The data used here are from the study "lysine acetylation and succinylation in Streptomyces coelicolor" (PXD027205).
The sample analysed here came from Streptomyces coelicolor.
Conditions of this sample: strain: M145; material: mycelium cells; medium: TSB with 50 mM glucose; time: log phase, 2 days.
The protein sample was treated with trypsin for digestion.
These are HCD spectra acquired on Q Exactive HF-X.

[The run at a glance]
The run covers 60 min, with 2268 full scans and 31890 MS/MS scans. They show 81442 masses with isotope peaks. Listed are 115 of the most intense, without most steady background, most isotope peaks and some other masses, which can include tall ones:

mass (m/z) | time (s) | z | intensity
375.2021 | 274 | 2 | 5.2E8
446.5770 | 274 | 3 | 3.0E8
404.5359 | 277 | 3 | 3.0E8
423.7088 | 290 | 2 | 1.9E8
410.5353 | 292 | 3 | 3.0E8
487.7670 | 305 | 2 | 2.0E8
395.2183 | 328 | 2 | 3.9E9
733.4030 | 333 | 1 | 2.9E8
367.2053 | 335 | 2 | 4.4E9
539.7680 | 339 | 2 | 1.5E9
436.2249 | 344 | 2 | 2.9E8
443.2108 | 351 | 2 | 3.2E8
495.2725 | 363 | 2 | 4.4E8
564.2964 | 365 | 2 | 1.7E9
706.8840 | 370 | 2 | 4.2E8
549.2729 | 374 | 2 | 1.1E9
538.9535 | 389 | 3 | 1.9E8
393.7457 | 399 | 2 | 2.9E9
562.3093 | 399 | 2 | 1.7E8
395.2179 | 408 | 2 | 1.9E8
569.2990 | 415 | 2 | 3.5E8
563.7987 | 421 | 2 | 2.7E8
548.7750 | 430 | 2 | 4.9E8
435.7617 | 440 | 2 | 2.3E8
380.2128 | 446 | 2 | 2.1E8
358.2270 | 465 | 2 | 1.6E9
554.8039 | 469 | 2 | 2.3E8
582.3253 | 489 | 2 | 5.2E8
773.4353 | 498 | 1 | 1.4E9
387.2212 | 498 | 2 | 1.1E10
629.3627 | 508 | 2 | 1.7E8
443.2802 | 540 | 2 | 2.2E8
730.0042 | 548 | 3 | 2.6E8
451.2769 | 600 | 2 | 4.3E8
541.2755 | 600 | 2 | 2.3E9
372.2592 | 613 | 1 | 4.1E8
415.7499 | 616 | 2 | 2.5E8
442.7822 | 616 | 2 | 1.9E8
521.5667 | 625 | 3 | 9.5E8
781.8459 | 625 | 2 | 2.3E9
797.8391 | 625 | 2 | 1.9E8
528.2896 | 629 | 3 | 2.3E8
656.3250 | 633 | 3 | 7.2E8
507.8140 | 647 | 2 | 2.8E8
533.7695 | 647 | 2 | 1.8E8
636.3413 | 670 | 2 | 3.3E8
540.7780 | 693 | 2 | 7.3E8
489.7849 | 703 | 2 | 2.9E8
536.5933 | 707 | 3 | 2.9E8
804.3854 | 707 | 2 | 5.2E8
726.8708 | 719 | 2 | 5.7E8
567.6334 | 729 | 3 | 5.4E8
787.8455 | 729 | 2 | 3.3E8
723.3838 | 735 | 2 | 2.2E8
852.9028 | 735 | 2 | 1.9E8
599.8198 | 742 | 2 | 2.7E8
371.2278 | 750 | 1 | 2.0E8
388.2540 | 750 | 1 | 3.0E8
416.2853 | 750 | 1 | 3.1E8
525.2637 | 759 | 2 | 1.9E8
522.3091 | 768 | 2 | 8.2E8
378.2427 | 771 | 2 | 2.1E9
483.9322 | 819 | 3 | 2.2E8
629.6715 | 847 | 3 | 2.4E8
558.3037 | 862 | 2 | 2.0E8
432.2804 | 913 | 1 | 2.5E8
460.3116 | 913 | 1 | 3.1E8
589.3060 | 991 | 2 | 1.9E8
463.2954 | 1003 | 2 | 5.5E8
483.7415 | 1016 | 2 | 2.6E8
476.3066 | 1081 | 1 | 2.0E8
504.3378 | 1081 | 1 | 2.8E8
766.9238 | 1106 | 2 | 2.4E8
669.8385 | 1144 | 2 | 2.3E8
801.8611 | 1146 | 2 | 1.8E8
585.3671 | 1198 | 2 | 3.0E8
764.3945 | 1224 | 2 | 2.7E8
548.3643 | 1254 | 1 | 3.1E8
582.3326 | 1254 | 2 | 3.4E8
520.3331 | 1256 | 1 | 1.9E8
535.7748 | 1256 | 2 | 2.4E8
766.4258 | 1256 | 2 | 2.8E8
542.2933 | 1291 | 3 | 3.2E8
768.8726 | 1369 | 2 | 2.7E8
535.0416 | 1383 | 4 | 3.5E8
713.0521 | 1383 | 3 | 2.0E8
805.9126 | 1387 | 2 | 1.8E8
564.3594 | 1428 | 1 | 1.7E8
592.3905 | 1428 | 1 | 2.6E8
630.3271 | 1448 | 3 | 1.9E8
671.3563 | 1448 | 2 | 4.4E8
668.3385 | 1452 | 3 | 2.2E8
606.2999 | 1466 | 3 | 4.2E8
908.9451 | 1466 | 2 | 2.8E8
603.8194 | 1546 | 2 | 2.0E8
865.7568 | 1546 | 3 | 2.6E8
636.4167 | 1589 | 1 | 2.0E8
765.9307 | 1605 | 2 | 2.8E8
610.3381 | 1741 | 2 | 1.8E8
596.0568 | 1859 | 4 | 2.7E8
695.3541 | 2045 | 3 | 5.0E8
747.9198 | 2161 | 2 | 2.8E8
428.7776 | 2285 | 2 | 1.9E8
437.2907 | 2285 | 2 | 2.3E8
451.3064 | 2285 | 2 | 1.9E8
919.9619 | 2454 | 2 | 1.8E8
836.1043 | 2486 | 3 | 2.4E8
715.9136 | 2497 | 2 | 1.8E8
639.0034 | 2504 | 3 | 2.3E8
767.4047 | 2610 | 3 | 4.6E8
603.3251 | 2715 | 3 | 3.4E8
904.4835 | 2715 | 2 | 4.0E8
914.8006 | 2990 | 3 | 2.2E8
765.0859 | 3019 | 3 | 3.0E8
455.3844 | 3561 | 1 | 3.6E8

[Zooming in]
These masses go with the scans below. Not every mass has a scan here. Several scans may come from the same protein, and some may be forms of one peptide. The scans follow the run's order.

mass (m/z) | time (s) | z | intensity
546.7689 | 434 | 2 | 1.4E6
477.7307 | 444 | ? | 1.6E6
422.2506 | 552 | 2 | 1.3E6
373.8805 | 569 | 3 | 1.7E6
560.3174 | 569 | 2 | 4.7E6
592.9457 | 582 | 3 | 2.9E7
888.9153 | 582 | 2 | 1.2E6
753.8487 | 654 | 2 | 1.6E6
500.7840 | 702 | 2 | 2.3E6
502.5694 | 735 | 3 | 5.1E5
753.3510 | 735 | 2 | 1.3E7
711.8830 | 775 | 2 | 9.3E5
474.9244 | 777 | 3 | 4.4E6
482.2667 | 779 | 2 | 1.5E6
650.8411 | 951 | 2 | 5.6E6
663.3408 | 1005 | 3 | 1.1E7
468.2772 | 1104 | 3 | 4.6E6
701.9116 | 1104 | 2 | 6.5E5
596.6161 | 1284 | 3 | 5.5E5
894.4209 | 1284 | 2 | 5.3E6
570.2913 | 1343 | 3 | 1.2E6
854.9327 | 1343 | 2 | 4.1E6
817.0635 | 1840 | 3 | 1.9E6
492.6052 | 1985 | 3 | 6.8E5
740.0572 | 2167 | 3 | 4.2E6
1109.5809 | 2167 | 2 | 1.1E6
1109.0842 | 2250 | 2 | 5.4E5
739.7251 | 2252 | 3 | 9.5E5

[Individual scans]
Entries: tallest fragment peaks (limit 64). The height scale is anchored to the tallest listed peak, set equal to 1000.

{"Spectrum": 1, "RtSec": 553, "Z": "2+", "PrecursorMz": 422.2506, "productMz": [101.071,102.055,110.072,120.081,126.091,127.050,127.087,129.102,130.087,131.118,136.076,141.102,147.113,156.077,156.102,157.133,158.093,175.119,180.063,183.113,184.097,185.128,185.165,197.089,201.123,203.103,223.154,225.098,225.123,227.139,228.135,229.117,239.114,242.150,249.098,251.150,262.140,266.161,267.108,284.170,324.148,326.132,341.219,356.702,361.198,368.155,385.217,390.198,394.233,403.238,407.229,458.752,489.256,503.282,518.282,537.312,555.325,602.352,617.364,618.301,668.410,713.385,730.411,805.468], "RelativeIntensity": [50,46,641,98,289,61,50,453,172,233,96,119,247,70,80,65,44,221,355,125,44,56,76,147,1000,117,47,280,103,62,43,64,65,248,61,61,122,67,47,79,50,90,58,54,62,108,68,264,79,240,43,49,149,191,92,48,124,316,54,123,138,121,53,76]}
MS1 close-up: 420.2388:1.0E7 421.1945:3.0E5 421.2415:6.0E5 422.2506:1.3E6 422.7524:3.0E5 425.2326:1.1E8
Fragment ions:
- y1-H2O, 129.10
- y6, 602.35
- y4, 390.20
- b2, 242.15
- y1, 147.11
- y5, 503.28
- y1-NH3, 130.09
- y2, 262.14
- y7-NH3, 713.39
- b2-NH3, 225.12
- b3, 341.22
- y7-H2O 2+, 356.70
- y7, 730.41
- immonium Q, 101.07
Best hit: LQVIGADK
Conf.: 95%
Source protein: DNA-directed RNA polymerase subunit beta (rpoB, Q9L0L0)

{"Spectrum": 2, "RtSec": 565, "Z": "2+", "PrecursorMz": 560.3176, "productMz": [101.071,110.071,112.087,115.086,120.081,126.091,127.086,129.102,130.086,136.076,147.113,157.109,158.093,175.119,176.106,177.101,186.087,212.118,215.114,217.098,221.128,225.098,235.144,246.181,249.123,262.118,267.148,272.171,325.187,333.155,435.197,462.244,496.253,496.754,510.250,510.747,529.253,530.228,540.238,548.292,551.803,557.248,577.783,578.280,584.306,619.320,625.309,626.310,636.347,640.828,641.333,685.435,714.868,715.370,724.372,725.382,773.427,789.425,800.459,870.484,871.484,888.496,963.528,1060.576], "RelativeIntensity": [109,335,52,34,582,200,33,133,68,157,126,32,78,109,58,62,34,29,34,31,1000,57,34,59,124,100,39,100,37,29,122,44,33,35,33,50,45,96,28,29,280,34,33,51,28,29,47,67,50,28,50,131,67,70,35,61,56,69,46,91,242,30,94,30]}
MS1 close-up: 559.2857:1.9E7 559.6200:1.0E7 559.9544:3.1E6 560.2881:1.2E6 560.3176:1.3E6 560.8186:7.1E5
Fragment ions:
- precursor-NH3 2+, 551.80
- immonium K(ac)-NH3, 126.09
- immonium Y, 136.08
- y6, 685.44
- b3, 435.20
- y1, 175.12
- y8, 963.53
- b7-H2O, 870.48
- y1-NH3, 158.09
- b6, 789.43
- immonium R-NH3, 112.09
- y7, 800.46
- y2-NH3, 215.11
- y1-H2O, 157.11
- b7, 888.50
- b5, 619.32
- b4, 548.29
Best hit: RYDLAK(ac)VGR
Conf.: 99%
Source protein: DNA-directed RNA polymerase subunit beta (rpoB, Q9L0L0)

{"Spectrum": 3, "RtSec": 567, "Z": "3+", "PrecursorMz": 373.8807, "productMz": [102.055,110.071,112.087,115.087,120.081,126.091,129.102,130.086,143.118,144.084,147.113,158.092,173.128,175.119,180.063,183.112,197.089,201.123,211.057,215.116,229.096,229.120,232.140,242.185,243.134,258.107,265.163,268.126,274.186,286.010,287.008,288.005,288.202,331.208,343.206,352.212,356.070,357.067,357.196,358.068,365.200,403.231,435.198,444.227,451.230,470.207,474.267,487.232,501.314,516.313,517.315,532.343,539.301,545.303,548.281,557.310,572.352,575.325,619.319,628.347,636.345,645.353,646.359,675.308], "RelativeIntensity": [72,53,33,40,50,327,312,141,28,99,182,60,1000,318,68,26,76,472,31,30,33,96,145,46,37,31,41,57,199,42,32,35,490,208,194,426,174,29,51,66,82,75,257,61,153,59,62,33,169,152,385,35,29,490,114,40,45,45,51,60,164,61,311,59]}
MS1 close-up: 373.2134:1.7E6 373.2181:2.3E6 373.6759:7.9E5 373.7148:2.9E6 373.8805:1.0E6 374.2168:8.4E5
Same neutral mass as scan 2, at another charge and at about the same time. The peaks in common include scan 2's b3, b4, b5 and y1.
Fragment ions:
- immonium K(ac)-NH3, 126.09
- y1, 175.12
- b3, 435.20
- y3, 331.21
- y4, 501.31
- y2, 232.14
- b4, 548.28
- y1-NH3, 158.09
- b5, 619.32
- y5, 572.35
- immonium R-NH3, 112.09
- y2-NH3, 215.12
- immonium K(ac), 143.12
Best hit: RYDLAK(ac)VGR
Conf.: 99%
Source protein: DNA-directed RNA polymerase subunit beta (rpoB, Q9L0L0)

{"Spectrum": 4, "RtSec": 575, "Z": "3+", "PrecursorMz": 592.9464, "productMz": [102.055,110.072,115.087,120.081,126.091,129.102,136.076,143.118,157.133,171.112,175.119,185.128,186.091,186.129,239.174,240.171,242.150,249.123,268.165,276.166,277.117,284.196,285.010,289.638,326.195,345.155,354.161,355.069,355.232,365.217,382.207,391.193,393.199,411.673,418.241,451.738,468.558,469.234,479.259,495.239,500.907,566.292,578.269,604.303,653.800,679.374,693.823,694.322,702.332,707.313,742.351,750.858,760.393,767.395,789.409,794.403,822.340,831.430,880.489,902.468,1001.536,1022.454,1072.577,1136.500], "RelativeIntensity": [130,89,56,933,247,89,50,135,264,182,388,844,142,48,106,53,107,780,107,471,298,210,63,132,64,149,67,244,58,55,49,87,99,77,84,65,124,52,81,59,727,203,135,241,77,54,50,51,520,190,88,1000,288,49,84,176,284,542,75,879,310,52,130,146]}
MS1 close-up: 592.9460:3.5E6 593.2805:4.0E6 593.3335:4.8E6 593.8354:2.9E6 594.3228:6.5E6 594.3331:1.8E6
Fragment ions:
- y12 2+, 750.86
- immonium F, 120.08
- a2, 249.12
- y12 3+, 500.91
- y11 2+, 702.33
- y1, 175.12
- b2, 277.12
- y6, 822.34
- immonium K(ac)-NH3, 126.09
- PPK(ac)NS internal, 566.29
- y5, 707.31
- y5-H2O 2+, 345.16
- y9, 1136.50
- immonium K(ac), 143.12
- y4, 578.27
- y4 2+, 289.64
- immonium E, 102.06
- y11 3+, 468.56
- PK(ac) internal, 268.17
- y12-NH3 2+, 742.35
- y3, 418.24
- PPK(ac)N internal, 479.26
- y10 2+, 653.80
- y6 2+, 411.67
- y5 2+, 354.16
- PPK(ac) internal, 365.22
- PPK(ac)NSI internal, 679.37
- PK(ac)-CO internal, 240.17
- y8, 1022.45
- y11-NH3 2+ M+1, 694.32
- y11-NH3 2+, 693.82
- PK(ac)N internal, 382.21
Best hit: FEPPK(ac)NSIDEC(cam)KDR
Conf.: 99%
Source protein: DNA-directed RNA polymerase subunit beta (rpoB, Q9L0L0)

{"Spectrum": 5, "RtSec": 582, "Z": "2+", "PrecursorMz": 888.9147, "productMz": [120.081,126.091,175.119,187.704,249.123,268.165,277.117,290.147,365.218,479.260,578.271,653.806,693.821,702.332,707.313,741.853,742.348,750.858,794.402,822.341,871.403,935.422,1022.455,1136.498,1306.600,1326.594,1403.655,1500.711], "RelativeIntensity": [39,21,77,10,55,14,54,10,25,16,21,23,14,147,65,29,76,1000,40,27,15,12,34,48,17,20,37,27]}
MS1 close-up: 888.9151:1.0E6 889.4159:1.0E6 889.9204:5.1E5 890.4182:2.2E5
Same neutral mass as scan 4, in a different charge state and at about the same time. Shared peaks include scan 4's y4, y5, y6, y8, y9, y10 2+, y11 2+ and y12 2+.
Fragment ions:
- y12 2+, 750.86
- y11 2+, 702.33
- y1, 175.12
- y12-NH3 2+, 742.35
- y5, 707.31
- a2, 249.12
- b2, 277.12
- y9, 1136.50
- immonium F, 120.08
- y11, 1403.66
- y8, 1022.46
- y12-H2O 2+, 741.85
- y12, 1500.71
- y6, 822.34
- PPK(ac) internal, 365.22
- y10 2+, 653.81
- y4, 578.27
- immonium K(ac)-NH3, 126.09
- y10, 1306.60
- PPK(ac)N internal, 479.26
- y11-NH3 2+, 693.82
- PK(ac) internal, 268.17
- y7, 935.42
- y2, 290.15
Best hit: FEPPK(ac)NSIDEC(cam)KDR
Conf.: 99%
Source protein: DNA-directed RNA polymerase subunit beta (rpoB, Q9L0L0)

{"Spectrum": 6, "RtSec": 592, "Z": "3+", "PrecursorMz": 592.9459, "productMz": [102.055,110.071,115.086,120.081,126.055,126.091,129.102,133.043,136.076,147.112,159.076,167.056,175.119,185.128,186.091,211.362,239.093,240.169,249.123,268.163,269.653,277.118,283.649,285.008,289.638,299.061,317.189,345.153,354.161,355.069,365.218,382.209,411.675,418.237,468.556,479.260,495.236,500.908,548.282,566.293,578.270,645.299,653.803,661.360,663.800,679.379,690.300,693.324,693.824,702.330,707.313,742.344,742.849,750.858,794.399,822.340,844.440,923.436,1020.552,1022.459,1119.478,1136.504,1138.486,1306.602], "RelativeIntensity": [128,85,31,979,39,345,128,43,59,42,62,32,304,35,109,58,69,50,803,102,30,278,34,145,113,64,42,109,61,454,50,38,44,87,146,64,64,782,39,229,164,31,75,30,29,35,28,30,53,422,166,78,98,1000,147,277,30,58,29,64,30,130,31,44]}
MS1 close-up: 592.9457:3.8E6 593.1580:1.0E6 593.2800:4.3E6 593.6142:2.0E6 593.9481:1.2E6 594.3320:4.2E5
The same neutral mass as scan 5, at another charge and at about the same time. The peaks in common include that scan's y5, y6, y8, y9, y10, y10 2+, y11 2+ and y12 2+.
Fragment ions:
- y12 2+, 750.86
- immonium F, 120.08
- a2, 249.12
- y12 3+, 500.91
- y11 2+, 702.33
- immonium K(ac)-NH3, 126.09
- y1, 175.12
- b2, 277.12
- y6, 822.34
- PPK(ac)NS internal, 566.29
- y5, 707.31
- y4, 578.27
- y11 3+, 468.56
- y9, 1136.50
- immonium E, 102.06
- y4 2+, 289.64
- y5-H2O 2+, 345.15
- PK(ac) internal, 268.16
- y12-NH3 2+ M+1, 742.85
- y3, 418.24
- y12-NH3 2+, 742.34
- y10 2+, 653.80
- y8, 1022.46
- PPK(ac)N internal, 479.26
- y5 2+, 354.16
- y11-NH3 2+, 693.82
- PK(ac)-CO internal, 240.17
- PPK(ac) internal, 365.22
- y6 2+, 411.68
- y10, 1306.60
- immonium C(cam), 133.04
- PK(ac)N internal, 382.21
- PPK(ac)NSI internal, 679.38
- y10-NH3 2+, 645.30
- y9-NH3, 1119.48
- y11-H2O 2+, 693.32
Best hit: FEPPK(ac)NSIDEC(cam)KDR
Conf.: 99%
Source protein: DNA-directed RNA polymerase subunit beta (rpoB, Q9L0L0)

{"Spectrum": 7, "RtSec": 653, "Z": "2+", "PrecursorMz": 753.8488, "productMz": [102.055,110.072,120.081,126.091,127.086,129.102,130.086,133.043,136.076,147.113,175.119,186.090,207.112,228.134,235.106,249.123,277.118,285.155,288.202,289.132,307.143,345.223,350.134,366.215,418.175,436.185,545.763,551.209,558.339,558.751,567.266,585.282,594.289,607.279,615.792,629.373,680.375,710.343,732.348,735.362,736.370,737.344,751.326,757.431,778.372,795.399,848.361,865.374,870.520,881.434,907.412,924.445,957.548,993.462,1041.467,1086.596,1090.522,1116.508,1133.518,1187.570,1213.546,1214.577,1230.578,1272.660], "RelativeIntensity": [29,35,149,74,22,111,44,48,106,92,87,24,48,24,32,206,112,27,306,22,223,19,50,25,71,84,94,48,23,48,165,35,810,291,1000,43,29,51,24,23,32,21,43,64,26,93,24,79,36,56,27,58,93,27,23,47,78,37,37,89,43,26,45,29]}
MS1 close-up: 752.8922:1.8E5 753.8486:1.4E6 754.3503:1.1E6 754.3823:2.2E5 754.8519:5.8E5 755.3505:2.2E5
Relative to scan 5, this peptide measures about 270.13 Da lighter. Shared peaks include scan 5's b2. Shifted by that mass, divided by the ion's charge: that scan's y11 to 1133.52 (y9 here), y11 2+ to 567.27 (y9 2+ here), y12 to 1230.58 (y10 here), y12 2+ to 615.79 (y10 2+ here).
Fragment ions:
- y10 2+, 615.79
- y10-NH3 2+, 607.28
- y2, 307.14
- a2, 249.12
- y9 2+, 567.27
- immonium F, 120.08
- b2, 277.12
- y1-H2O, 129.10
- y1, 147.11
- y3, 436.19
- y7, 865.37
- y3-H2O, 418.18
- immonium C(cam), 133.04
- y9-NH3 2+, 558.75
- y4, 551.21
- y10, 1230.58
- y1-NH3, 130.09
- y10-NH3, 1213.55
- y6, 751.33
- y9-NH3, 1116.51
- y9, 1133.52
- PPK(carb)NSI internal, 680.38
- immonium E, 102.06
- PPK(carb) internal, 366.22
- y2-H2O, 289.13
Best hit: FEPPK(carb)NSIDEC(cam)K
Conf.: 85%
Not ruled out: other (prob. 15%)
Source protein: DNA-directed RNA polymerase subunit beta (rpoB, Q9L0L0)

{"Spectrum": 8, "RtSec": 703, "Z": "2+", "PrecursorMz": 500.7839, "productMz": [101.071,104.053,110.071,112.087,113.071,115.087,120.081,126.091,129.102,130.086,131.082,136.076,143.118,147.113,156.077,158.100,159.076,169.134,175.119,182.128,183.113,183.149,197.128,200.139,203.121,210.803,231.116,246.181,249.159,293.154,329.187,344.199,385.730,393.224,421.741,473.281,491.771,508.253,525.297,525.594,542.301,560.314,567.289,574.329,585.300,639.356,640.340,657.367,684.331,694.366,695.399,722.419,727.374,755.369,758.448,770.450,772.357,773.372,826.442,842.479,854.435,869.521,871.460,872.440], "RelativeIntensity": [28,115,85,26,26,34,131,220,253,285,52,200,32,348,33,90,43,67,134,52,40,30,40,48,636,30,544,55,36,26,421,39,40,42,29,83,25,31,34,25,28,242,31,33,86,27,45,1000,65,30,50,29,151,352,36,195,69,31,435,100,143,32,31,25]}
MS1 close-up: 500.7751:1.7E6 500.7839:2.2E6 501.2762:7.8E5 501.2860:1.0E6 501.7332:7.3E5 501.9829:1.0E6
Fragment ions:
- y6, 657.37
- a2, 203.12
- b2, 231.12
- b8, 826.44
- y6 2+, 329.19
- y5, 560.31
- immonium K(ac)-NH3, 126.09
- y7, 770.45
- y1, 175.12
- immonium M, 104.05
- b6, 585.30
- y4, 473.28
- y6-NH3, 640.34
- y7 2+, 385.73
- b3, 344.20
- y8, 869.52
- immonium K(ac), 143.12
- y5-H2O, 542.30
- y6-H2O, 639.36
- immonium R-NH3, 112.09
Best hit: MVLPSGK(ac)AR
Conf.: 99%
Source protein: DNA-directed RNA polymerase subunit beta (rpoB, Q9L0L0)

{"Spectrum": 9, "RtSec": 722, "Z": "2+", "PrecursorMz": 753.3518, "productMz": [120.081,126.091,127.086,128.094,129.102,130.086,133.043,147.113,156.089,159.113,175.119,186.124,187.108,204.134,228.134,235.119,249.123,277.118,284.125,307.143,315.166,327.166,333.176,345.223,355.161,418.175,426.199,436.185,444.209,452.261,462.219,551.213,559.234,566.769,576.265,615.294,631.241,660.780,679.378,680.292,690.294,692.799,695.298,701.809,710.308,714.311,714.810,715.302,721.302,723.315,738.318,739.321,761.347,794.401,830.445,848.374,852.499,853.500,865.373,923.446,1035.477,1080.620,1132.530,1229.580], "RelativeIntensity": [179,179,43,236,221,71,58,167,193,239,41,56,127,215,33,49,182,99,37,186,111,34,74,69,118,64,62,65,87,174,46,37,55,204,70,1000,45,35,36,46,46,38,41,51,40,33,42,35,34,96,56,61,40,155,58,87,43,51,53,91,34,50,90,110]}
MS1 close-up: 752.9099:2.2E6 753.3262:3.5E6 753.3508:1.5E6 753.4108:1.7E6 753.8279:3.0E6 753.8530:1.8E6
Compared with scan 5, the neutral mass is about 271.13 Da lighter. Shared peaks include that scan's b2. Moved by the same mass: scan 5's y4 to 307.14 (y2 here), y5 to 436.19 (y3 here), y6 to 551.21 (y4 here), y9 to 865.37 (y7 here), y10 to 1035.48 (y8 here).
Fragment ions:
- y10 2+, 615.29
- y1-H2O, 129.10
- y9 2+, 566.77
- y2, 307.14
- a2, 249.12
- immonium F, 120.08
- immonium K(ac)-NH3, 126.09
- y1, 147.11
- NSI internal, 315.17
- y10, 1229.58
- b2, 277.12
- y9, 1132.53
- y1-NH3, 130.09
- y3, 436.19
- y3-H2O, 418.18
- immonium C(cam), 133.04
- y7, 865.37
- b11 2+, 680.29
- y4, 551.21
- PPK(ac)NSI internal, 679.38
- y8, 1035.48
Best hit: FEPPK(ac)NSIDEC(cam)K
Conf.: 99%
Source protein: DNA-directed RNA polymerase subunit beta (rpoB, Q9L0L0)

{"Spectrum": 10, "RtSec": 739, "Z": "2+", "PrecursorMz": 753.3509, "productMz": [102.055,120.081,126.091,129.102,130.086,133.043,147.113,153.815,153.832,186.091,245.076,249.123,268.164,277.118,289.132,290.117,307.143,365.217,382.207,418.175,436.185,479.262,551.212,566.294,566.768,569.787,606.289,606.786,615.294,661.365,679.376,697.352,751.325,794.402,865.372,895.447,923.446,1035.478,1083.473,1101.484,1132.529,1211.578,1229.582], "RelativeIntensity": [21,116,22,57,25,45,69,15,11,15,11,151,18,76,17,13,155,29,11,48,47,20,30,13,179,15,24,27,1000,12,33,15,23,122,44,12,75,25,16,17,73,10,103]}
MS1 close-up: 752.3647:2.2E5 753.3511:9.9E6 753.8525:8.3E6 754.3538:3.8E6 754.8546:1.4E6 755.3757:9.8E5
Same precursor as scan 9 and at about the same time. The peaks in common include scan 9's y3, y4, y7, y8, y9, y9 2+, y10 and y10 2+.
Fragment ions:
- y10 2+, 615.29
- y9 2+, 566.77
- y2, 307.14
- a2, 249.12
- immonium F, 120.08
- y10, 1229.58
- b2, 277.12
- y9, 1132.53
- y1, 147.11
- y1-H2O, 129.10
- y3-H2O, 418.18
- y3, 436.19
- immonium C(cam), 133.04
- y7, 865.37
- PPK(ac)NSI internal, 679.38
- y4, 551.21
- PPK(ac) internal, 365.22
- y10-NH3 2+, 606.79
- y1-NH3, 130.09
- y8, 1035.48
- y10-H2O 2+, 606.29
- y6, 751.33
- immonium K(ac)-NH3, 126.09
- immonium E, 102.06
- PPK(ac)N internal, 479.26
- PK(ac) internal, 268.16
- y2-H2O, 289.13
- PK(ac)NSID internal, 697.35
- y2-NH3, 290.12
- PPK(ac)NS internal, 566.29
- PK(ac)N internal, 382.21
- DE internal, 245.08
- y10-H2O, 1211.58
Best hit: FEPPK(ac)NSIDEC(cam)K
Conf.: 99%
Source protein: DNA-directed RNA polymerase subunit beta (rpoB, Q9L0L0)

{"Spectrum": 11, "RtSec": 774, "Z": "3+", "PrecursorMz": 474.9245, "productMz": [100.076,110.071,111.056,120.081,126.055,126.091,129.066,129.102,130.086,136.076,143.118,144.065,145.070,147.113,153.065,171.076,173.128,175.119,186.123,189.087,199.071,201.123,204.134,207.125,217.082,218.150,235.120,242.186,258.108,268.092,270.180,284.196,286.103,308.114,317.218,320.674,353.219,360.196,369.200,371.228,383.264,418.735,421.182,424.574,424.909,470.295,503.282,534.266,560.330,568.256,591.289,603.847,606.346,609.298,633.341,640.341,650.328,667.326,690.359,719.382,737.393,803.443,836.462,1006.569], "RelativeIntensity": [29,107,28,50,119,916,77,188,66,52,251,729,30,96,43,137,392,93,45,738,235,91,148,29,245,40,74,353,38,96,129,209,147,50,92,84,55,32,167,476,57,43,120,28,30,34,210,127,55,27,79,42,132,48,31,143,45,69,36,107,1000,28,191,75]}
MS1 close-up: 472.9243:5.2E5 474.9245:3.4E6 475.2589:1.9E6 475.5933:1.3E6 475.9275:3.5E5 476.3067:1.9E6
Fragment ions:
- y7, 737.39
- immonium K(ac)-NH3, 126.09
- a2, 189.09
- SLK(ac) internal, 371.23
- SL-CO internal, 173.13
- K(ac)V-CO internal, 242.19
- immonium K(ac), 143.12
- b2, 217.08
- b2-H2O, 199.07
- y5, 503.28
- LK(ac) internal, 284.20
- y8, 836.46
- y1-H2O, 129.10
- y7 2+, 369.20
- y2, 204.13
- b3-H2O, 286.10
- y6, 640.34
- K(ac)V internal, 270.18
- PHGEI internal, 534.27
- PHGE internal, 421.18
- immonium H, 110.07
- y7-H2O, 719.38
- y1, 147.11
- y3, 317.22
- SL internal, 201.12
- y6 2+, 320.67
- PHGEIG internal, 591.29
- y9, 1006.57
- PH internal, 235.12
- y1-NH3, 130.09
- LK(ac)V internal, 383.26
- y10 2+, 560.33
- SLK(ac)-H2O internal, 353.22
- y2-H2O, 186.12
- y8 2+, 418.74
- y11 2+, 603.85
- SLK(ac)V internal, 470.30
- y7-H2O 2+, 360.20
- PH-CO internal, 207.13
Best hit: DTSLK(ac)VPHGEIGK
Conf.: 99%
Source protein: DNA-directed RNA polymerase subunit beta (rpoB, Q9L0L0)

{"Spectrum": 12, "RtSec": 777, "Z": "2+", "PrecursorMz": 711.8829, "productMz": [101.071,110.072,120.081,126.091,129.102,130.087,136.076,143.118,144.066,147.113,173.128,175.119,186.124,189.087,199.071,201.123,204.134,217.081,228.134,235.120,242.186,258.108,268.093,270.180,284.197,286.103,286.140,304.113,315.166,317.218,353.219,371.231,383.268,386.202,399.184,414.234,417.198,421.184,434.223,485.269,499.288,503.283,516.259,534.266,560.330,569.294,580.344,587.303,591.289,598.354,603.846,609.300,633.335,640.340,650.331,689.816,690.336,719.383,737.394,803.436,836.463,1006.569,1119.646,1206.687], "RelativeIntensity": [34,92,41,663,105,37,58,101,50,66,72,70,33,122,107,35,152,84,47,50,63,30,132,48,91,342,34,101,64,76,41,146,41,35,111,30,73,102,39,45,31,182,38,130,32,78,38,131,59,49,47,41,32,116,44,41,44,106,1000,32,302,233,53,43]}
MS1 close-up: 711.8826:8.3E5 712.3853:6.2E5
Same neutral mass as scan 11, at another charge and at about the same time. Shared peaks include scan 11's y3, y5, y6, y7, y8, y9, y10 2+ and y11 2+.
Fragment ions:
- y7, 737.39
- immonium K(ac)-NH3, 126.09
- b3-H2O, 286.10
- y8, 836.46
- y9, 1006.57
- y5, 503.28
- y2, 204.13
- SLK(ac) internal, 371.23
- b5, 587.30
- PHGEI internal, 534.27
- a2, 189.09
- y6, 640.34
- b4-H2O, 399.18
- b2-H2O, 199.07
- y7-H2O, 719.38
- y1-H2O, 129.10
- PHGE internal, 421.18
- b3, 304.11
- immonium K(ac), 143.12
- immonium H, 110.07
- LK(ac) internal, 284.20
- b2, 217.08
- b5-H2O, 569.29
- y3, 317.22
- b4, 417.20
- SL-CO internal, 173.13
- y1, 147.11
- K(ac)V-CO internal, 242.19
- PHGEIG internal, 591.29
- y10, 1119.65
- PH internal, 235.12
- K(ac)V internal, 270.18
- y11 2+, 603.85
- y5-H2O, 485.27
- y11, 1206.69
- LK(ac)V internal, 383.27
- SLK(ac)-H2O internal, 353.22
- y1-NH3, 130.09
- SL internal, 201.12
- y2-H2O, 186.12
- y10 2+, 560.33
Best hit: DTSLK(ac)VPHGEIGK
Conf.: 99%
Source protein: DNA-directed RNA polymerase subunit beta (rpoB, Q9L0L0)

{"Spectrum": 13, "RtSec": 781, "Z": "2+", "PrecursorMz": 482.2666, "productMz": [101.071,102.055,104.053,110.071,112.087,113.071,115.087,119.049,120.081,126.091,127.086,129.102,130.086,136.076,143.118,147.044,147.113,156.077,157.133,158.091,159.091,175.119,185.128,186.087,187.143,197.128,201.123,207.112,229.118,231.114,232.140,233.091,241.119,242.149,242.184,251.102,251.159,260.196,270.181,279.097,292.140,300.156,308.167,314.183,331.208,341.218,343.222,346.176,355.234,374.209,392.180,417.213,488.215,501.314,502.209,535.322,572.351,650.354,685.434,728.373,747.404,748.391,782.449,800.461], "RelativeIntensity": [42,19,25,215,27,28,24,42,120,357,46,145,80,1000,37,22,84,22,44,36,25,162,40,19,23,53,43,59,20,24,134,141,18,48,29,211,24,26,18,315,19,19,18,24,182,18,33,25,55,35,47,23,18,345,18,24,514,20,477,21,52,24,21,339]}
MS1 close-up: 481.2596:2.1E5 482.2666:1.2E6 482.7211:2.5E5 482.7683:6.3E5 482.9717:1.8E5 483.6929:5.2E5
Against scan 3, the neutral mass is about 156.10 Da lighter. Shared peaks include that scan's y1, y2, y3, y4 and y5. Moved by the same mass: that scan's b3 to 279.10 (b2 here), b4 to 392.18 (b3 here).
Fragment ions:
- immonium Y, 136.08
- y5, 572.35
- y6, 685.43
- immonium K(ac)-NH3, 126.09
- y4, 501.31
- y7, 800.46
- b2, 279.10
- a2, 251.10
- y3, 331.21
- y1, 175.12
- y2, 232.14
- LAK(ac) internal, 355.23
- AK(ac) internal, 242.15
- b3, 392.18
- LA-CO internal, 157.13
- DL-CO internal, 201.12
- LA internal, 185.13
- immonium K(ac), 143.12
- y1-NH3, 158.09
- y6 2+, 343.22
- K(ac)V-CO internal, 242.18
- immonium R-NH3, 112.09
- y4 2+, 251.16
- y3-NH3, 314.18
- y7-H2O, 782.45
- DL internal, 229.12
- DLA internal, 300.16
- AK(ac)V internal, 341.22
- K(ac)V internal, 270.18
Best hit: YDLAK(ac)VGR
Conf.: 99%
Source protein: DNA-directed RNA polymerase subunit beta (rpoB, Q9L0L0)

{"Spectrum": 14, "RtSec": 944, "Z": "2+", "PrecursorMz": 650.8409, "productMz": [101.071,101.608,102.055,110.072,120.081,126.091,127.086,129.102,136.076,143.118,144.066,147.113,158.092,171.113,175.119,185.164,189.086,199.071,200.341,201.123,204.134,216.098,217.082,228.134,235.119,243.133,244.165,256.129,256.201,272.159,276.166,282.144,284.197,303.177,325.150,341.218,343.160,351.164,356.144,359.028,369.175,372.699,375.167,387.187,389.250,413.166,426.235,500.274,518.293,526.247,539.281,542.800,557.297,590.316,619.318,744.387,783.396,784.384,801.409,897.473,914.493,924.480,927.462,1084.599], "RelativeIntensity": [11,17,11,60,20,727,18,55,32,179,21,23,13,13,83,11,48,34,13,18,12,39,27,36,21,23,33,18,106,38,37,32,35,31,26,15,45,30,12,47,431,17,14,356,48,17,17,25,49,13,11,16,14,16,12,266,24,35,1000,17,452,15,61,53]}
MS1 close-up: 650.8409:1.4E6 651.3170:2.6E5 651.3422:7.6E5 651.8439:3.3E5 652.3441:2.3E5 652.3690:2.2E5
Fragment ions:
- y7, 801.41
- immonium K(ac)-NH3, 126.09
- y8, 914.49
- b3-H2O, 369.18
- b3, 387.19
- y6, 744.39
- immonium K(ac), 143.12
- K(ac)L-CO internal, 256.20
- y1, 175.12
- y9, 1084.60
- y4, 518.29
- a2, 189.09
- y3, 389.25
- TK(ac) internal, 272.16
- y2, 276.17
- y7-NH3, 784.38
- K(ac)L internal, 284.20
- b2-H2O, 199.07
- TK(ac)-CO internal, 244.17
- b2, 217.08
- b4, 500.27
- EI internal, 243.13
- GPEE internal, 413.17
- y8-NH3, 897.47
- y6 2+, 372.70
- y9 2+, 542.80
- K(ac)LG internal, 341.22
- b5, 557.30
- LG internal, 171.11
- y1-NH3, 158.09
- PEE internal, 356.14
- b5-H2O, 539.28
- immonium E, 102.06
Best hit: DTK(ac)LGPEEITR
Conf.: 99%
Source protein: DNA-directed RNA polymerase subunit beta (rpoB, Q9L0L0)

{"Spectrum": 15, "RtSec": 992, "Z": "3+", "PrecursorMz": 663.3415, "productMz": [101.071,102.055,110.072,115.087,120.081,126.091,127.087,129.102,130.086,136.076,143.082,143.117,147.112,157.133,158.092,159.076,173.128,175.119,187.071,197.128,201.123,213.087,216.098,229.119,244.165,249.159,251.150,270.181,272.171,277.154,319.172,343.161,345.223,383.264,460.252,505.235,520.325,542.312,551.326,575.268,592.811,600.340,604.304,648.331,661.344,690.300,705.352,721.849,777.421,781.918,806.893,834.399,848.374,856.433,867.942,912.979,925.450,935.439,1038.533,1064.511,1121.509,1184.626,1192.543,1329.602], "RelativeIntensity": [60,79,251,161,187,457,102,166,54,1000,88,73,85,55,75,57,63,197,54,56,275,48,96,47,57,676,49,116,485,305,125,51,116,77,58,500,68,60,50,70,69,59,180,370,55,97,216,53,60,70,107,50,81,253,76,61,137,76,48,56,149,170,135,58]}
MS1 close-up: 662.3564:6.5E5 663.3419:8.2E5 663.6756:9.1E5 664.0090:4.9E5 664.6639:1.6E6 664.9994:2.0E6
Fragment ions:
- immonium Y, 136.08
- a2, 249.16
- y5, 505.24
- immonium K(ac)-NH3, 126.09
- b2, 277.15
- TV internal, 201.12
- y16 2+, 856.43
- immonium H, 110.07
- y7, 705.35
- y1, 175.12
- y6, 604.30
- y11, 1121.51
- y12, 1192.54
- y3, 319.17
- VK(ac) internal, 270.18
- y15 2+, 806.89
- y4-NH3 2+, 216.10
- immonium E, 102.06
- LVK(ac) internal, 383.26
- y9, 935.44
- y1-NH3, 158.09
- immonium K(ac), 143.12
- VK(ac)LH internal, 520.33
- TV-CO internal, 173.13
- y17 2+, 912.98
- y13, 1329.60
- GE-CO internal, 159.08
- GE internal, 187.07
- y14 2+, 721.85
- y8, 834.40
- LH internal, 251.15
Best hit: YLVK(ac)LHAGETETVGESGR
Conf.: 99%
Source protein: DNA-directed RNA polymerase subunit beta (rpoB, Q9L0L0)

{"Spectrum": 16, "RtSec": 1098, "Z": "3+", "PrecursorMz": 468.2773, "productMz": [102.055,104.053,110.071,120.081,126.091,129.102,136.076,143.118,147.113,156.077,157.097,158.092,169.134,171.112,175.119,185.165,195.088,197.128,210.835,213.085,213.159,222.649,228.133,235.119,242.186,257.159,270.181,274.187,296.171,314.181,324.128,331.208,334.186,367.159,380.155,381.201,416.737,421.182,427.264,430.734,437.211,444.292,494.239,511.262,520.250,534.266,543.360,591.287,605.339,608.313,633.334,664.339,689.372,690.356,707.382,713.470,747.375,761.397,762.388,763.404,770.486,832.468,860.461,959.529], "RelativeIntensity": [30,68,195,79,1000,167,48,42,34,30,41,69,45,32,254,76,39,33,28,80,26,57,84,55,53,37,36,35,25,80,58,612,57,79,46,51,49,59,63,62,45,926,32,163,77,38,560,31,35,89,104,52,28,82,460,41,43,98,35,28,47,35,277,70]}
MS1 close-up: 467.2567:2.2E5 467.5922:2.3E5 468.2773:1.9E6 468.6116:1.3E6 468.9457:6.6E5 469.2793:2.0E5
Fragment ions:
- immonium K(ac)-NH3, 126.09
- y4, 444.29
- y3, 331.21
- y5, 543.36
- b8, 860.46
- y1, 175.12
- immonium H, 110.07
- GV-CO internal, 129.10
- b6, 633.33
- GK(ac) internal, 228.13
- b7, 690.36
- y3-NH3, 314.18
- b5, 520.25
- VI-CO internal, 185.17
- b9, 959.53
- y1-NH3, 158.09
- y4-NH3, 427.26
- b8 2+, 430.73
- PHGE internal, 421.18
- HGE internal, 324.13
- y4 2+, 222.65
- b3, 334.19
- PH internal, 235.12
- K(ac)V-CO internal, 242.19
- y7, 770.49
- HGEI internal, 437.21
- a2, 169.13
- immonium K(ac), 143.12
- GV internal, 157.10
- y6, 713.47
- HG internal, 195.09
- PHGEI internal, 534.27
- y2-NH3, 257.16
- K(ac)V internal, 270.18
- a8, 832.47
- y2, 274.19
- a6, 605.34
- b2, 197.13
- IG internal, 171.11
- PHGEIG internal, 591.29
- immonium E, 102.06
- VI internal, 213.16
Best hit: VPHGEIGK(ac)VIGVR
Conf.: 99%
Source protein: DNA-directed RNA polymerase subunit beta (rpoB, Q9L0L0)

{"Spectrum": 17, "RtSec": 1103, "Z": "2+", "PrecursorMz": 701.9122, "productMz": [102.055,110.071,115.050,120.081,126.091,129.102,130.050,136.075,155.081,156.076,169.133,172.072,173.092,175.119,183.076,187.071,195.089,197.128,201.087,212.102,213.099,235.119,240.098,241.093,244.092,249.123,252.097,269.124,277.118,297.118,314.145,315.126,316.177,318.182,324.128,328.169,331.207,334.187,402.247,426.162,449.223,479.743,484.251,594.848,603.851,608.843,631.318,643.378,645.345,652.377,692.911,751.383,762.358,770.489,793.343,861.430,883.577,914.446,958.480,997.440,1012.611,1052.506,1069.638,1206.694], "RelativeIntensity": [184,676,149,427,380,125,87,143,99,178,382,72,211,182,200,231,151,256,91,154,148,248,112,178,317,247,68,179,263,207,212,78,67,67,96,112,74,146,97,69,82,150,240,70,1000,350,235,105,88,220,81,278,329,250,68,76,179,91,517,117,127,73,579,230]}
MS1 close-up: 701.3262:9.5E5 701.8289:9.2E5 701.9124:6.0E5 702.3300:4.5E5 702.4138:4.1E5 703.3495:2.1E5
The same neutral mass as scan 16, in a different charge state and at about the same time. Recurring here: scan 16's b2, b3, y1, y3 and y7.
Fragment ions:
- y11 2+, 603.85
- immonium H, 110.07
- y10, 1069.64
- a2, 169.13
- immonium K(ac)-NH3, 126.09
- b2, 197.13
- y7, 770.49
- y11, 1206.69
- y12 2+, 652.38
- immonium E, 102.06
- y1, 175.12
- y8, 883.58
- b3, 334.19
- y9, 1012.61
- HGE internal, 324.13
- precursor-H2O 2+, 692.91
- y3, 331.21
- y11-H2O 2+, 594.85
- b3-H2O, 316.18
Best hit: VPHGEIGK(ac)VIGVR
Conf.: 99%
Source protein: DNA-directed RNA polymerase subunit beta (rpoB, Q9L0L0)

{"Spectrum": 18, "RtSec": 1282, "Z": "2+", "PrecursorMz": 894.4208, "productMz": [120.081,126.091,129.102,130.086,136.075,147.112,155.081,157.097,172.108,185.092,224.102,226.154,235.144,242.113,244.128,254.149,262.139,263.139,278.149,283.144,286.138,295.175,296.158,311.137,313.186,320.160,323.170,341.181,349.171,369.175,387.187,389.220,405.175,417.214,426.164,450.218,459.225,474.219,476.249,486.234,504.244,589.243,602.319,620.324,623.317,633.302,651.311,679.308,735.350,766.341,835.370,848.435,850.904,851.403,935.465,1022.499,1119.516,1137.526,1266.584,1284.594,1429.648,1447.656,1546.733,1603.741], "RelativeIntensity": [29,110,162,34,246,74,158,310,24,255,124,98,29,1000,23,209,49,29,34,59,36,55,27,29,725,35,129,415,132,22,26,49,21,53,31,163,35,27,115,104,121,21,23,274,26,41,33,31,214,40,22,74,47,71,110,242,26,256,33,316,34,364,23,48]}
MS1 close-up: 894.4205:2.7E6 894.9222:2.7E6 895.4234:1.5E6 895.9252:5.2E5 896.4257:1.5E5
Fragment ions:
- b3, 242.11
- a4, 313.19
- b4, 341.18
- y12, 1447.66
- y11, 1284.59
- a2, 157.10
- y5, 620.32
- y10, 1137.53
- b2, 185.09
- immonium Y, 136.08
- y9, 1022.50
- y6, 735.35
- PGV internal, 254.15
- y4, 450.22
- y1-H2O, 129.10
- PG internal, 155.08
- y3, 349.17
- b4-H2O, 323.17
- b3-H2O, 224.10
- b5, 504.24
- a5, 476.25
- immonium K(ac)-NH3, 126.09
- y8, 935.47
- b5-H2O, 486.23
- y1, 147.11
- y7, 848.44
- y15 2+ M+1, 851.40
- YF-CO internal, 283.14
- PGVY internal, 417.21
- y2, 262.14
- y14, 1603.74
- y15 2+, 850.90
- b6-H2O, 633.30
- b7, 766.34
- DK(ac) internal, 286.14
- GVY internal, 320.16
- y12-H2O, 1429.65
- y1-NH3, 130.09
- b6, 651.31
- y11-H2O, 1266.58
- YFD internal, 426.16
- PGVYFD internal, 679.31
- VY-CO internal, 235.14
- immonium F, 120.08
- YF internal, 311.14
- VY internal, 263.14
- DK(ac)TS internal, 474.22
- a6, 623.32
- y10-H2O, 1119.52
- DK(ac)T internal, 387.19
- y13, 1546.73
- y2-H2O, 244.13
- y5-H2O, 602.32
- DK(ac)T-H2O internal, 369.18
Best hit: SPGVYFDSSIDK(ac)TSDK
Conf.: 99%
Source protein: DNA-directed RNA polymerase subunit beta (rpoB, Q9L0L0)

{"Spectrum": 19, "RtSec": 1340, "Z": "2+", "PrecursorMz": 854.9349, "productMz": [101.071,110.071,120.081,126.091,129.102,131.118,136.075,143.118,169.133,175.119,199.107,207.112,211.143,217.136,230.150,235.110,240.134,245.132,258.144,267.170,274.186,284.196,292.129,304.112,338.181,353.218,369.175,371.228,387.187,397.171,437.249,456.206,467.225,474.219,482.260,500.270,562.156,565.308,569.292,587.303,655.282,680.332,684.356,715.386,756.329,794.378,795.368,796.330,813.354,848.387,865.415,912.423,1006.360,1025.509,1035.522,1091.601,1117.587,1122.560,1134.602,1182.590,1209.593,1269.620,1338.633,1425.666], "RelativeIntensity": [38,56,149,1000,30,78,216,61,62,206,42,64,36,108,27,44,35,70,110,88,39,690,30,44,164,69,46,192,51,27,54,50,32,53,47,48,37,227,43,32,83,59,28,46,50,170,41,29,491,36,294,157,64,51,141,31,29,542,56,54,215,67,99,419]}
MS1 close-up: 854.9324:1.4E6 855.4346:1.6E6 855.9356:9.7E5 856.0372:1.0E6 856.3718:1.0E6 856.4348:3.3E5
Fragment ions:
- immonium K(ac)-NH3, 126.09
- b2, 284.20
- y10, 1122.56
- y7, 813.35
- y13, 1425.67
- immonium Y, 136.08
- y11, 1209.59
- y1, 175.12
- b3, 371.23
- y2, 338.18
- y8, 912.42
- K(ac)S internal, 258.14
- y12, 1338.63
- b2-NH3, 267.17
- y5, 655.28
- b3-H2O, 353.22
- immonium K(ac), 143.12
- K(ac)SES internal, 474.22
- y9, 1025.51
- K(ac)SE internal, 387.19
- y6, 756.33
- b4, 500.27
- b4-H2O, 482.26
- K(ac)SE-H2O internal, 369.18
- SES internal, 304.11
- b5-H2O, 569.29
- PL internal, 211.14
- K(ac)S-H2O internal, 240.13
- y3, 467.23
- b5, 587.30
- y7-NH3, 796.33
- b6, 684.36
- K(ac)S-CO internal, 230.15
Best hit: IK(ac)SESPLVGTGMEYR
Conf.: 99%
Source protein: DNA-directed RNA polymerase subunit beta (rpoB, Q9L0L0)

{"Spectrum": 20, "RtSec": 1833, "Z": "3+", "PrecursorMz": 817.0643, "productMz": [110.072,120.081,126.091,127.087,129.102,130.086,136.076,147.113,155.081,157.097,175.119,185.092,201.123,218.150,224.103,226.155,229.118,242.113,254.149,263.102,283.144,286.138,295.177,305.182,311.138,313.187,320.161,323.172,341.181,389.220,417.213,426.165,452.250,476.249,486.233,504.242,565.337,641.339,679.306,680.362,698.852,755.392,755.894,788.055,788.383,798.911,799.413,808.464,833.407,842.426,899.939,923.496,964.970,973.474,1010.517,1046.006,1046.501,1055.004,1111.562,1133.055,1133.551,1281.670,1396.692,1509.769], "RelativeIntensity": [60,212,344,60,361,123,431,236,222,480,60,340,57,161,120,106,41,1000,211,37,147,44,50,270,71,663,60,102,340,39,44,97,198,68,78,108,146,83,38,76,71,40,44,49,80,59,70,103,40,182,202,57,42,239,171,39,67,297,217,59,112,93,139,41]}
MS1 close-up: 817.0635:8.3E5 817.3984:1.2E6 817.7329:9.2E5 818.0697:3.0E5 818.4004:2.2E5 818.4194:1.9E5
Relative to scan 18, the neutral mass is about 661.34 Da heavier. Shared peaks include scan 18's b2, b3, b4, b5 and y1. Shifted by that mass: that scan's y3 to 1010.52 (y9 here), y4 to 1111.56 (y10 here), y5 to 1281.67 (y11 here), y6 to 1396.69 (y12 here), y7 to 1509.77 (y13 here).
Fragment ions:
- b3, 242.11
- a4, 313.19
- a2, 157.10
- immonium Y, 136.08
- y1-H2O, 129.10
- immonium K(ac)-NH3, 126.09
- b2, 185.09
- b4, 341.18
- y18 2+, 1055.00
- y3, 305.18
- y17 2+, 973.47
- y1, 147.11
- PG internal, 155.08
- y10, 1111.56
- immonium F, 120.08
- PGV internal, 254.15
- y16 2+, 899.94
- y4, 452.25
- y15 2+, 842.43
- y9, 1010.52
- y2, 218.15
- YF-CO internal, 283.14
- y5, 565.34
- y12, 1396.69
- y1-NH3, 130.09
- b3-H2O, 224.10
- y20 2+ M+1, 1133.55
- b5, 504.24
- y7, 808.46
- b4-H2O, 323.17
- YFD internal, 426.17
- y11, 1281.67
- y11 2+, 641.34
- y21 3+ M+1, 788.38
- b5-H2O, 486.23
- y6, 680.36
- YF internal, 311.14
- y12 2+, 698.85
- y14 2+ M+1, 799.41
- a5, 476.25
- y18-NH3 2+, 1046.50
- PG-CO internal, 127.09
- GVY internal, 320.16
- y14 2+, 798.91
- y20 2+, 1133.06
- y2-NH3, 201.12
- y21 3+, 788.06
- DK(ac) internal, 286.14
- PGVY internal, 417.21
- y13 2+ M+1, 755.89
- ID internal, 229.12
- y13, 1509.77
- y13 2+, 755.39
- y18-H2O 2+, 1046.01
- PGVYFD internal, 679.31
- FD internal, 263.10
Best hit: SPGVYFDSSIDK(ac)TSDKDIFSAK
Conf.: 99%
Source protein: DNA-directed RNA polymerase subunit beta (rpoB, Q9L0L0)

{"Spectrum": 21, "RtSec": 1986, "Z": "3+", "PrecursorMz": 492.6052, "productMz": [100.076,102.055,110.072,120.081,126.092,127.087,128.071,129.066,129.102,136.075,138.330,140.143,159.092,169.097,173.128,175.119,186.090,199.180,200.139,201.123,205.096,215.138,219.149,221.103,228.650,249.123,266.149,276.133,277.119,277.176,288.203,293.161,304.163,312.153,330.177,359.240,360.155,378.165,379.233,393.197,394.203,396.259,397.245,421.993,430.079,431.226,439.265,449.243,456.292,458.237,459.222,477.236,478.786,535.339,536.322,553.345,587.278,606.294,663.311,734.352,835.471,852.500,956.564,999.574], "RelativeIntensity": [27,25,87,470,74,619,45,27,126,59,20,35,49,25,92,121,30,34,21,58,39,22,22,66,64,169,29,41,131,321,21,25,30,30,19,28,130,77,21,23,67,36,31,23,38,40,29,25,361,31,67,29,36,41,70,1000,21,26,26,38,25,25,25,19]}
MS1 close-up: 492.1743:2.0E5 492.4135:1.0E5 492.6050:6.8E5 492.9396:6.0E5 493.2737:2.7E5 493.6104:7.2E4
Fragment ions: -
Best hit: unidentified

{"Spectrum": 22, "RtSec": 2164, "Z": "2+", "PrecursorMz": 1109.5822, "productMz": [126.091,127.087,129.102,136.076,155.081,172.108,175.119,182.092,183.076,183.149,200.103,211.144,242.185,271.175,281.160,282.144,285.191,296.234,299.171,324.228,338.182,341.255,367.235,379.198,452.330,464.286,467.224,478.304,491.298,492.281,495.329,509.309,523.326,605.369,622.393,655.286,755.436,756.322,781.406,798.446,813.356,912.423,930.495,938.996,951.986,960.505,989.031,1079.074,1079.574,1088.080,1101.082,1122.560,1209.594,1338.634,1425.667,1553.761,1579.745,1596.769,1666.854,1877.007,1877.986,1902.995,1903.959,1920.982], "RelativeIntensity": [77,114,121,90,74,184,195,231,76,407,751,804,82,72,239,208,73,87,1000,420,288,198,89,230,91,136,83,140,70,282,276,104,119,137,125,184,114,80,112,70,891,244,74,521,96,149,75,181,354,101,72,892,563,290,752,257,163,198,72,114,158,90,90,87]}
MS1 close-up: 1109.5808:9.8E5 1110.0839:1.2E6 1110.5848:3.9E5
Against scan 19, this peptide measures about 509.29 Da heavier. Recurring here: that scan's y3, y5, y7, y8, y10, y11, y12 and y13.
Fragment ions:
- b3, 299.17
- y10, 1122.56
- y7, 813.36
- PL internal, 211.14
- y13, 1425.67
- b2, 200.10
- y11, 1209.59
- PLI internal, 324.23
- PL-CO internal, 183.15
- b10-NH3, 1079.57
- y12, 1338.63
- y2, 338.18
- b5-NH3, 492.28
- PLIK(carb) internal, 495.33
- y8, 912.42
- b3-H2O, 281.16
- b2-H2O, 182.09
- b4-NH3, 379.20
- b3-NH3, 282.14
- y14, 1596.77
- y1, 175.12
- a2, 172.11
- y5, 655.29
- y14-NH3, 1579.75
- y17 2+, 960.51
- b6-NH3, 605.37
- b6, 622.39
- b5, 509.31
- y17-NH3 2+, 951.99
- immonium Y, 136.08
- PLVG internal, 367.24
- y3, 467.22
- b2-NH3, 183.08
- IK(carb) internal, 285.19
- a3, 271.18
- b5-H2O, 491.30
Best hit: QAVPLIK(carb)SESPLVGTGMEYR
Conf.: 90%
Source protein: DNA-directed RNA polymerase subunit beta (rpoB, Q9L0L0)

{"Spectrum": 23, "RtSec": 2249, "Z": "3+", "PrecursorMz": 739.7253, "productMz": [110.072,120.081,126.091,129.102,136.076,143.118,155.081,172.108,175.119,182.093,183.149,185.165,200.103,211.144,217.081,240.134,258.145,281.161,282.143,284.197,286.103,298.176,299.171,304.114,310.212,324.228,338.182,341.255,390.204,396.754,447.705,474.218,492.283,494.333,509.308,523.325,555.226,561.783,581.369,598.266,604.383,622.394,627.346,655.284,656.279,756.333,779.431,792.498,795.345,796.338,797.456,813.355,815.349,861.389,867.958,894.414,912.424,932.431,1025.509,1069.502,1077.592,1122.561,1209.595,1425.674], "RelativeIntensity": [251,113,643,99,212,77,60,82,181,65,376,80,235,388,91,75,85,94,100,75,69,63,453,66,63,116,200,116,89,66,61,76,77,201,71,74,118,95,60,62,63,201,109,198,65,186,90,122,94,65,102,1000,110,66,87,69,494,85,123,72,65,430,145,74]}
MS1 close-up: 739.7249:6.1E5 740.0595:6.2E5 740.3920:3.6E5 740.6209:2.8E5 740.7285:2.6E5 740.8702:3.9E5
Compared with scan 19, this peptide measures about 508.30 Da heavier. The peaks in common include that scan's y5, y6, y7, y8, y9, y10, y11 and y13. Shifted by that mass: scan 19's b2 to 792.50 (b7 here).
Fragment ions:
- y7, 813.36
- immonium K(ac)-NH3, 126.09
- y8, 912.42
- b3, 299.17
- y10, 1122.56
- PL internal, 211.14
- PL-CO internal, 183.15
- b2, 200.10
- immonium Y, 136.08
- b6, 622.39
- PLIK(ac) internal, 494.33
- y2, 338.18
- y5, 655.28
- y6, 756.33
- y1, 175.12
- y11, 1209.60
- y9, 1025.51
- b7, 792.50
- PLI internal, 324.23
- b3-NH3, 282.14
- y10 2+, 561.78
- y7-H2O, 795.35
- b3-H2O, 281.16
- SE internal, 217.08
- K(ac)S internal, 258.15
- a2, 172.11
- b5-NH3, 492.28
- immonium K(ac), 143.12
- K(ac)SES internal, 474.22
- K(ac)S-H2O internal, 240.13
- IK(ac) internal, 284.20
- y13, 1425.67
- b5, 509.31
- SES-H2O internal, 286.10
- y8-H2O, 894.41
- b7 2+, 396.75
- SES internal, 304.11
- b2-H2O, 182.09
- b10-H2O, 1077.59
- VPL internal, 310.21
- SPL internal, 298.18
- b6-H2O, 604.38
- y4, 598.27
- PLIK(ac)S internal, 581.37
Best hit: QAVPLIK(ac)SESPLVGTGMEYR
Conf.: 99%
Source protein: DNA-directed RNA polymerase subunit beta (rpoB, Q9L0L0)

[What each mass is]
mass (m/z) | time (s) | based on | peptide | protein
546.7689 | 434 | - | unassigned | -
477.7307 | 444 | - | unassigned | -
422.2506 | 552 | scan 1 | LQVIGADK | rpoB
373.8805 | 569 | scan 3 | RYDLAK(ac)VGR | rpoB
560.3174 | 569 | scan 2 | RYDLAK(ac)VGR | rpoB
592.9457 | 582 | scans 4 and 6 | FEPPK(ac)NSIDEC(cam)KDR | rpoB
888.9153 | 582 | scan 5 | FEPPK(ac)NSIDEC(cam)KDR | rpoB
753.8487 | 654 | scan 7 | FEPPK(carb)NSIDEC(cam)K | rpoB
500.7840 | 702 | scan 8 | MVLPSGK(ac)AR | rpoB
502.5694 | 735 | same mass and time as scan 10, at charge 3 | FEPPK(ac)NSIDEC(cam)K | rpoB
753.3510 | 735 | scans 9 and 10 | FEPPK(ac)NSIDEC(cam)K | rpoB
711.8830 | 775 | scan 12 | DTSLK(ac)VPHGEIGK | rpoB
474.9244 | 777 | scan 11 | DTSLK(ac)VPHGEIGK | rpoB
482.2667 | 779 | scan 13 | YDLAK(ac)VGR | rpoB
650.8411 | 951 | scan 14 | DTK(ac)LGPEEITR | rpoB
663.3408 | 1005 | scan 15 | YLVK(ac)LHAGETETVGESGR | rpoB
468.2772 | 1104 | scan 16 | VPHGEIGK(ac)VIGVR | rpoB
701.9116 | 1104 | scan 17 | VPHGEIGK(ac)VIGVR | rpoB
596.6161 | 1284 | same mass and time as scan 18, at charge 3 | SPGVYFDSSIDK(ac)TSDK | rpoB
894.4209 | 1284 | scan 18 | SPGVYFDSSIDK(ac)TSDK | rpoB
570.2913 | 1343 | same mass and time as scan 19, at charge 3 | IK(ac)SESPLVGTGMEYR | rpoB
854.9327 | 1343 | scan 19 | IK(ac)SESPLVGTGMEYR | rpoB
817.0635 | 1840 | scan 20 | SPGVYFDSSIDK(ac)TSDKDIFSAK | rpoB
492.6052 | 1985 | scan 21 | unassigned | -
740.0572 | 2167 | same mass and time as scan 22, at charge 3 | QAVPLIK(carb)SESPLVGTGMEYR | rpoB
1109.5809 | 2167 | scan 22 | QAVPLIK(carb)SESPLVGTGMEYR | rpoB
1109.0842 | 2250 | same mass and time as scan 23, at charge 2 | QAVPLIK(ac)SESPLVGTGMEYR | rpoB
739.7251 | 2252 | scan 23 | QAVPLIK(ac)SESPLVGTGMEYR | rpoB

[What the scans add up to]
- Scans 1, 2, 3, 4, 5, 6, 7, 8, 9, 10, 11, 12, 13, 14, 15, 16, 17, 18, 19, 20, 22 and 23: 14 peptides of DNA-directed RNA polymerase subunit beta (rpoB, Q9L0L0). These scans cover residues 100-113, 170-191, 293-301, 330-347, 600-619, 747-757, 820-837, 943-950 and 986-994 of its 1161 residues.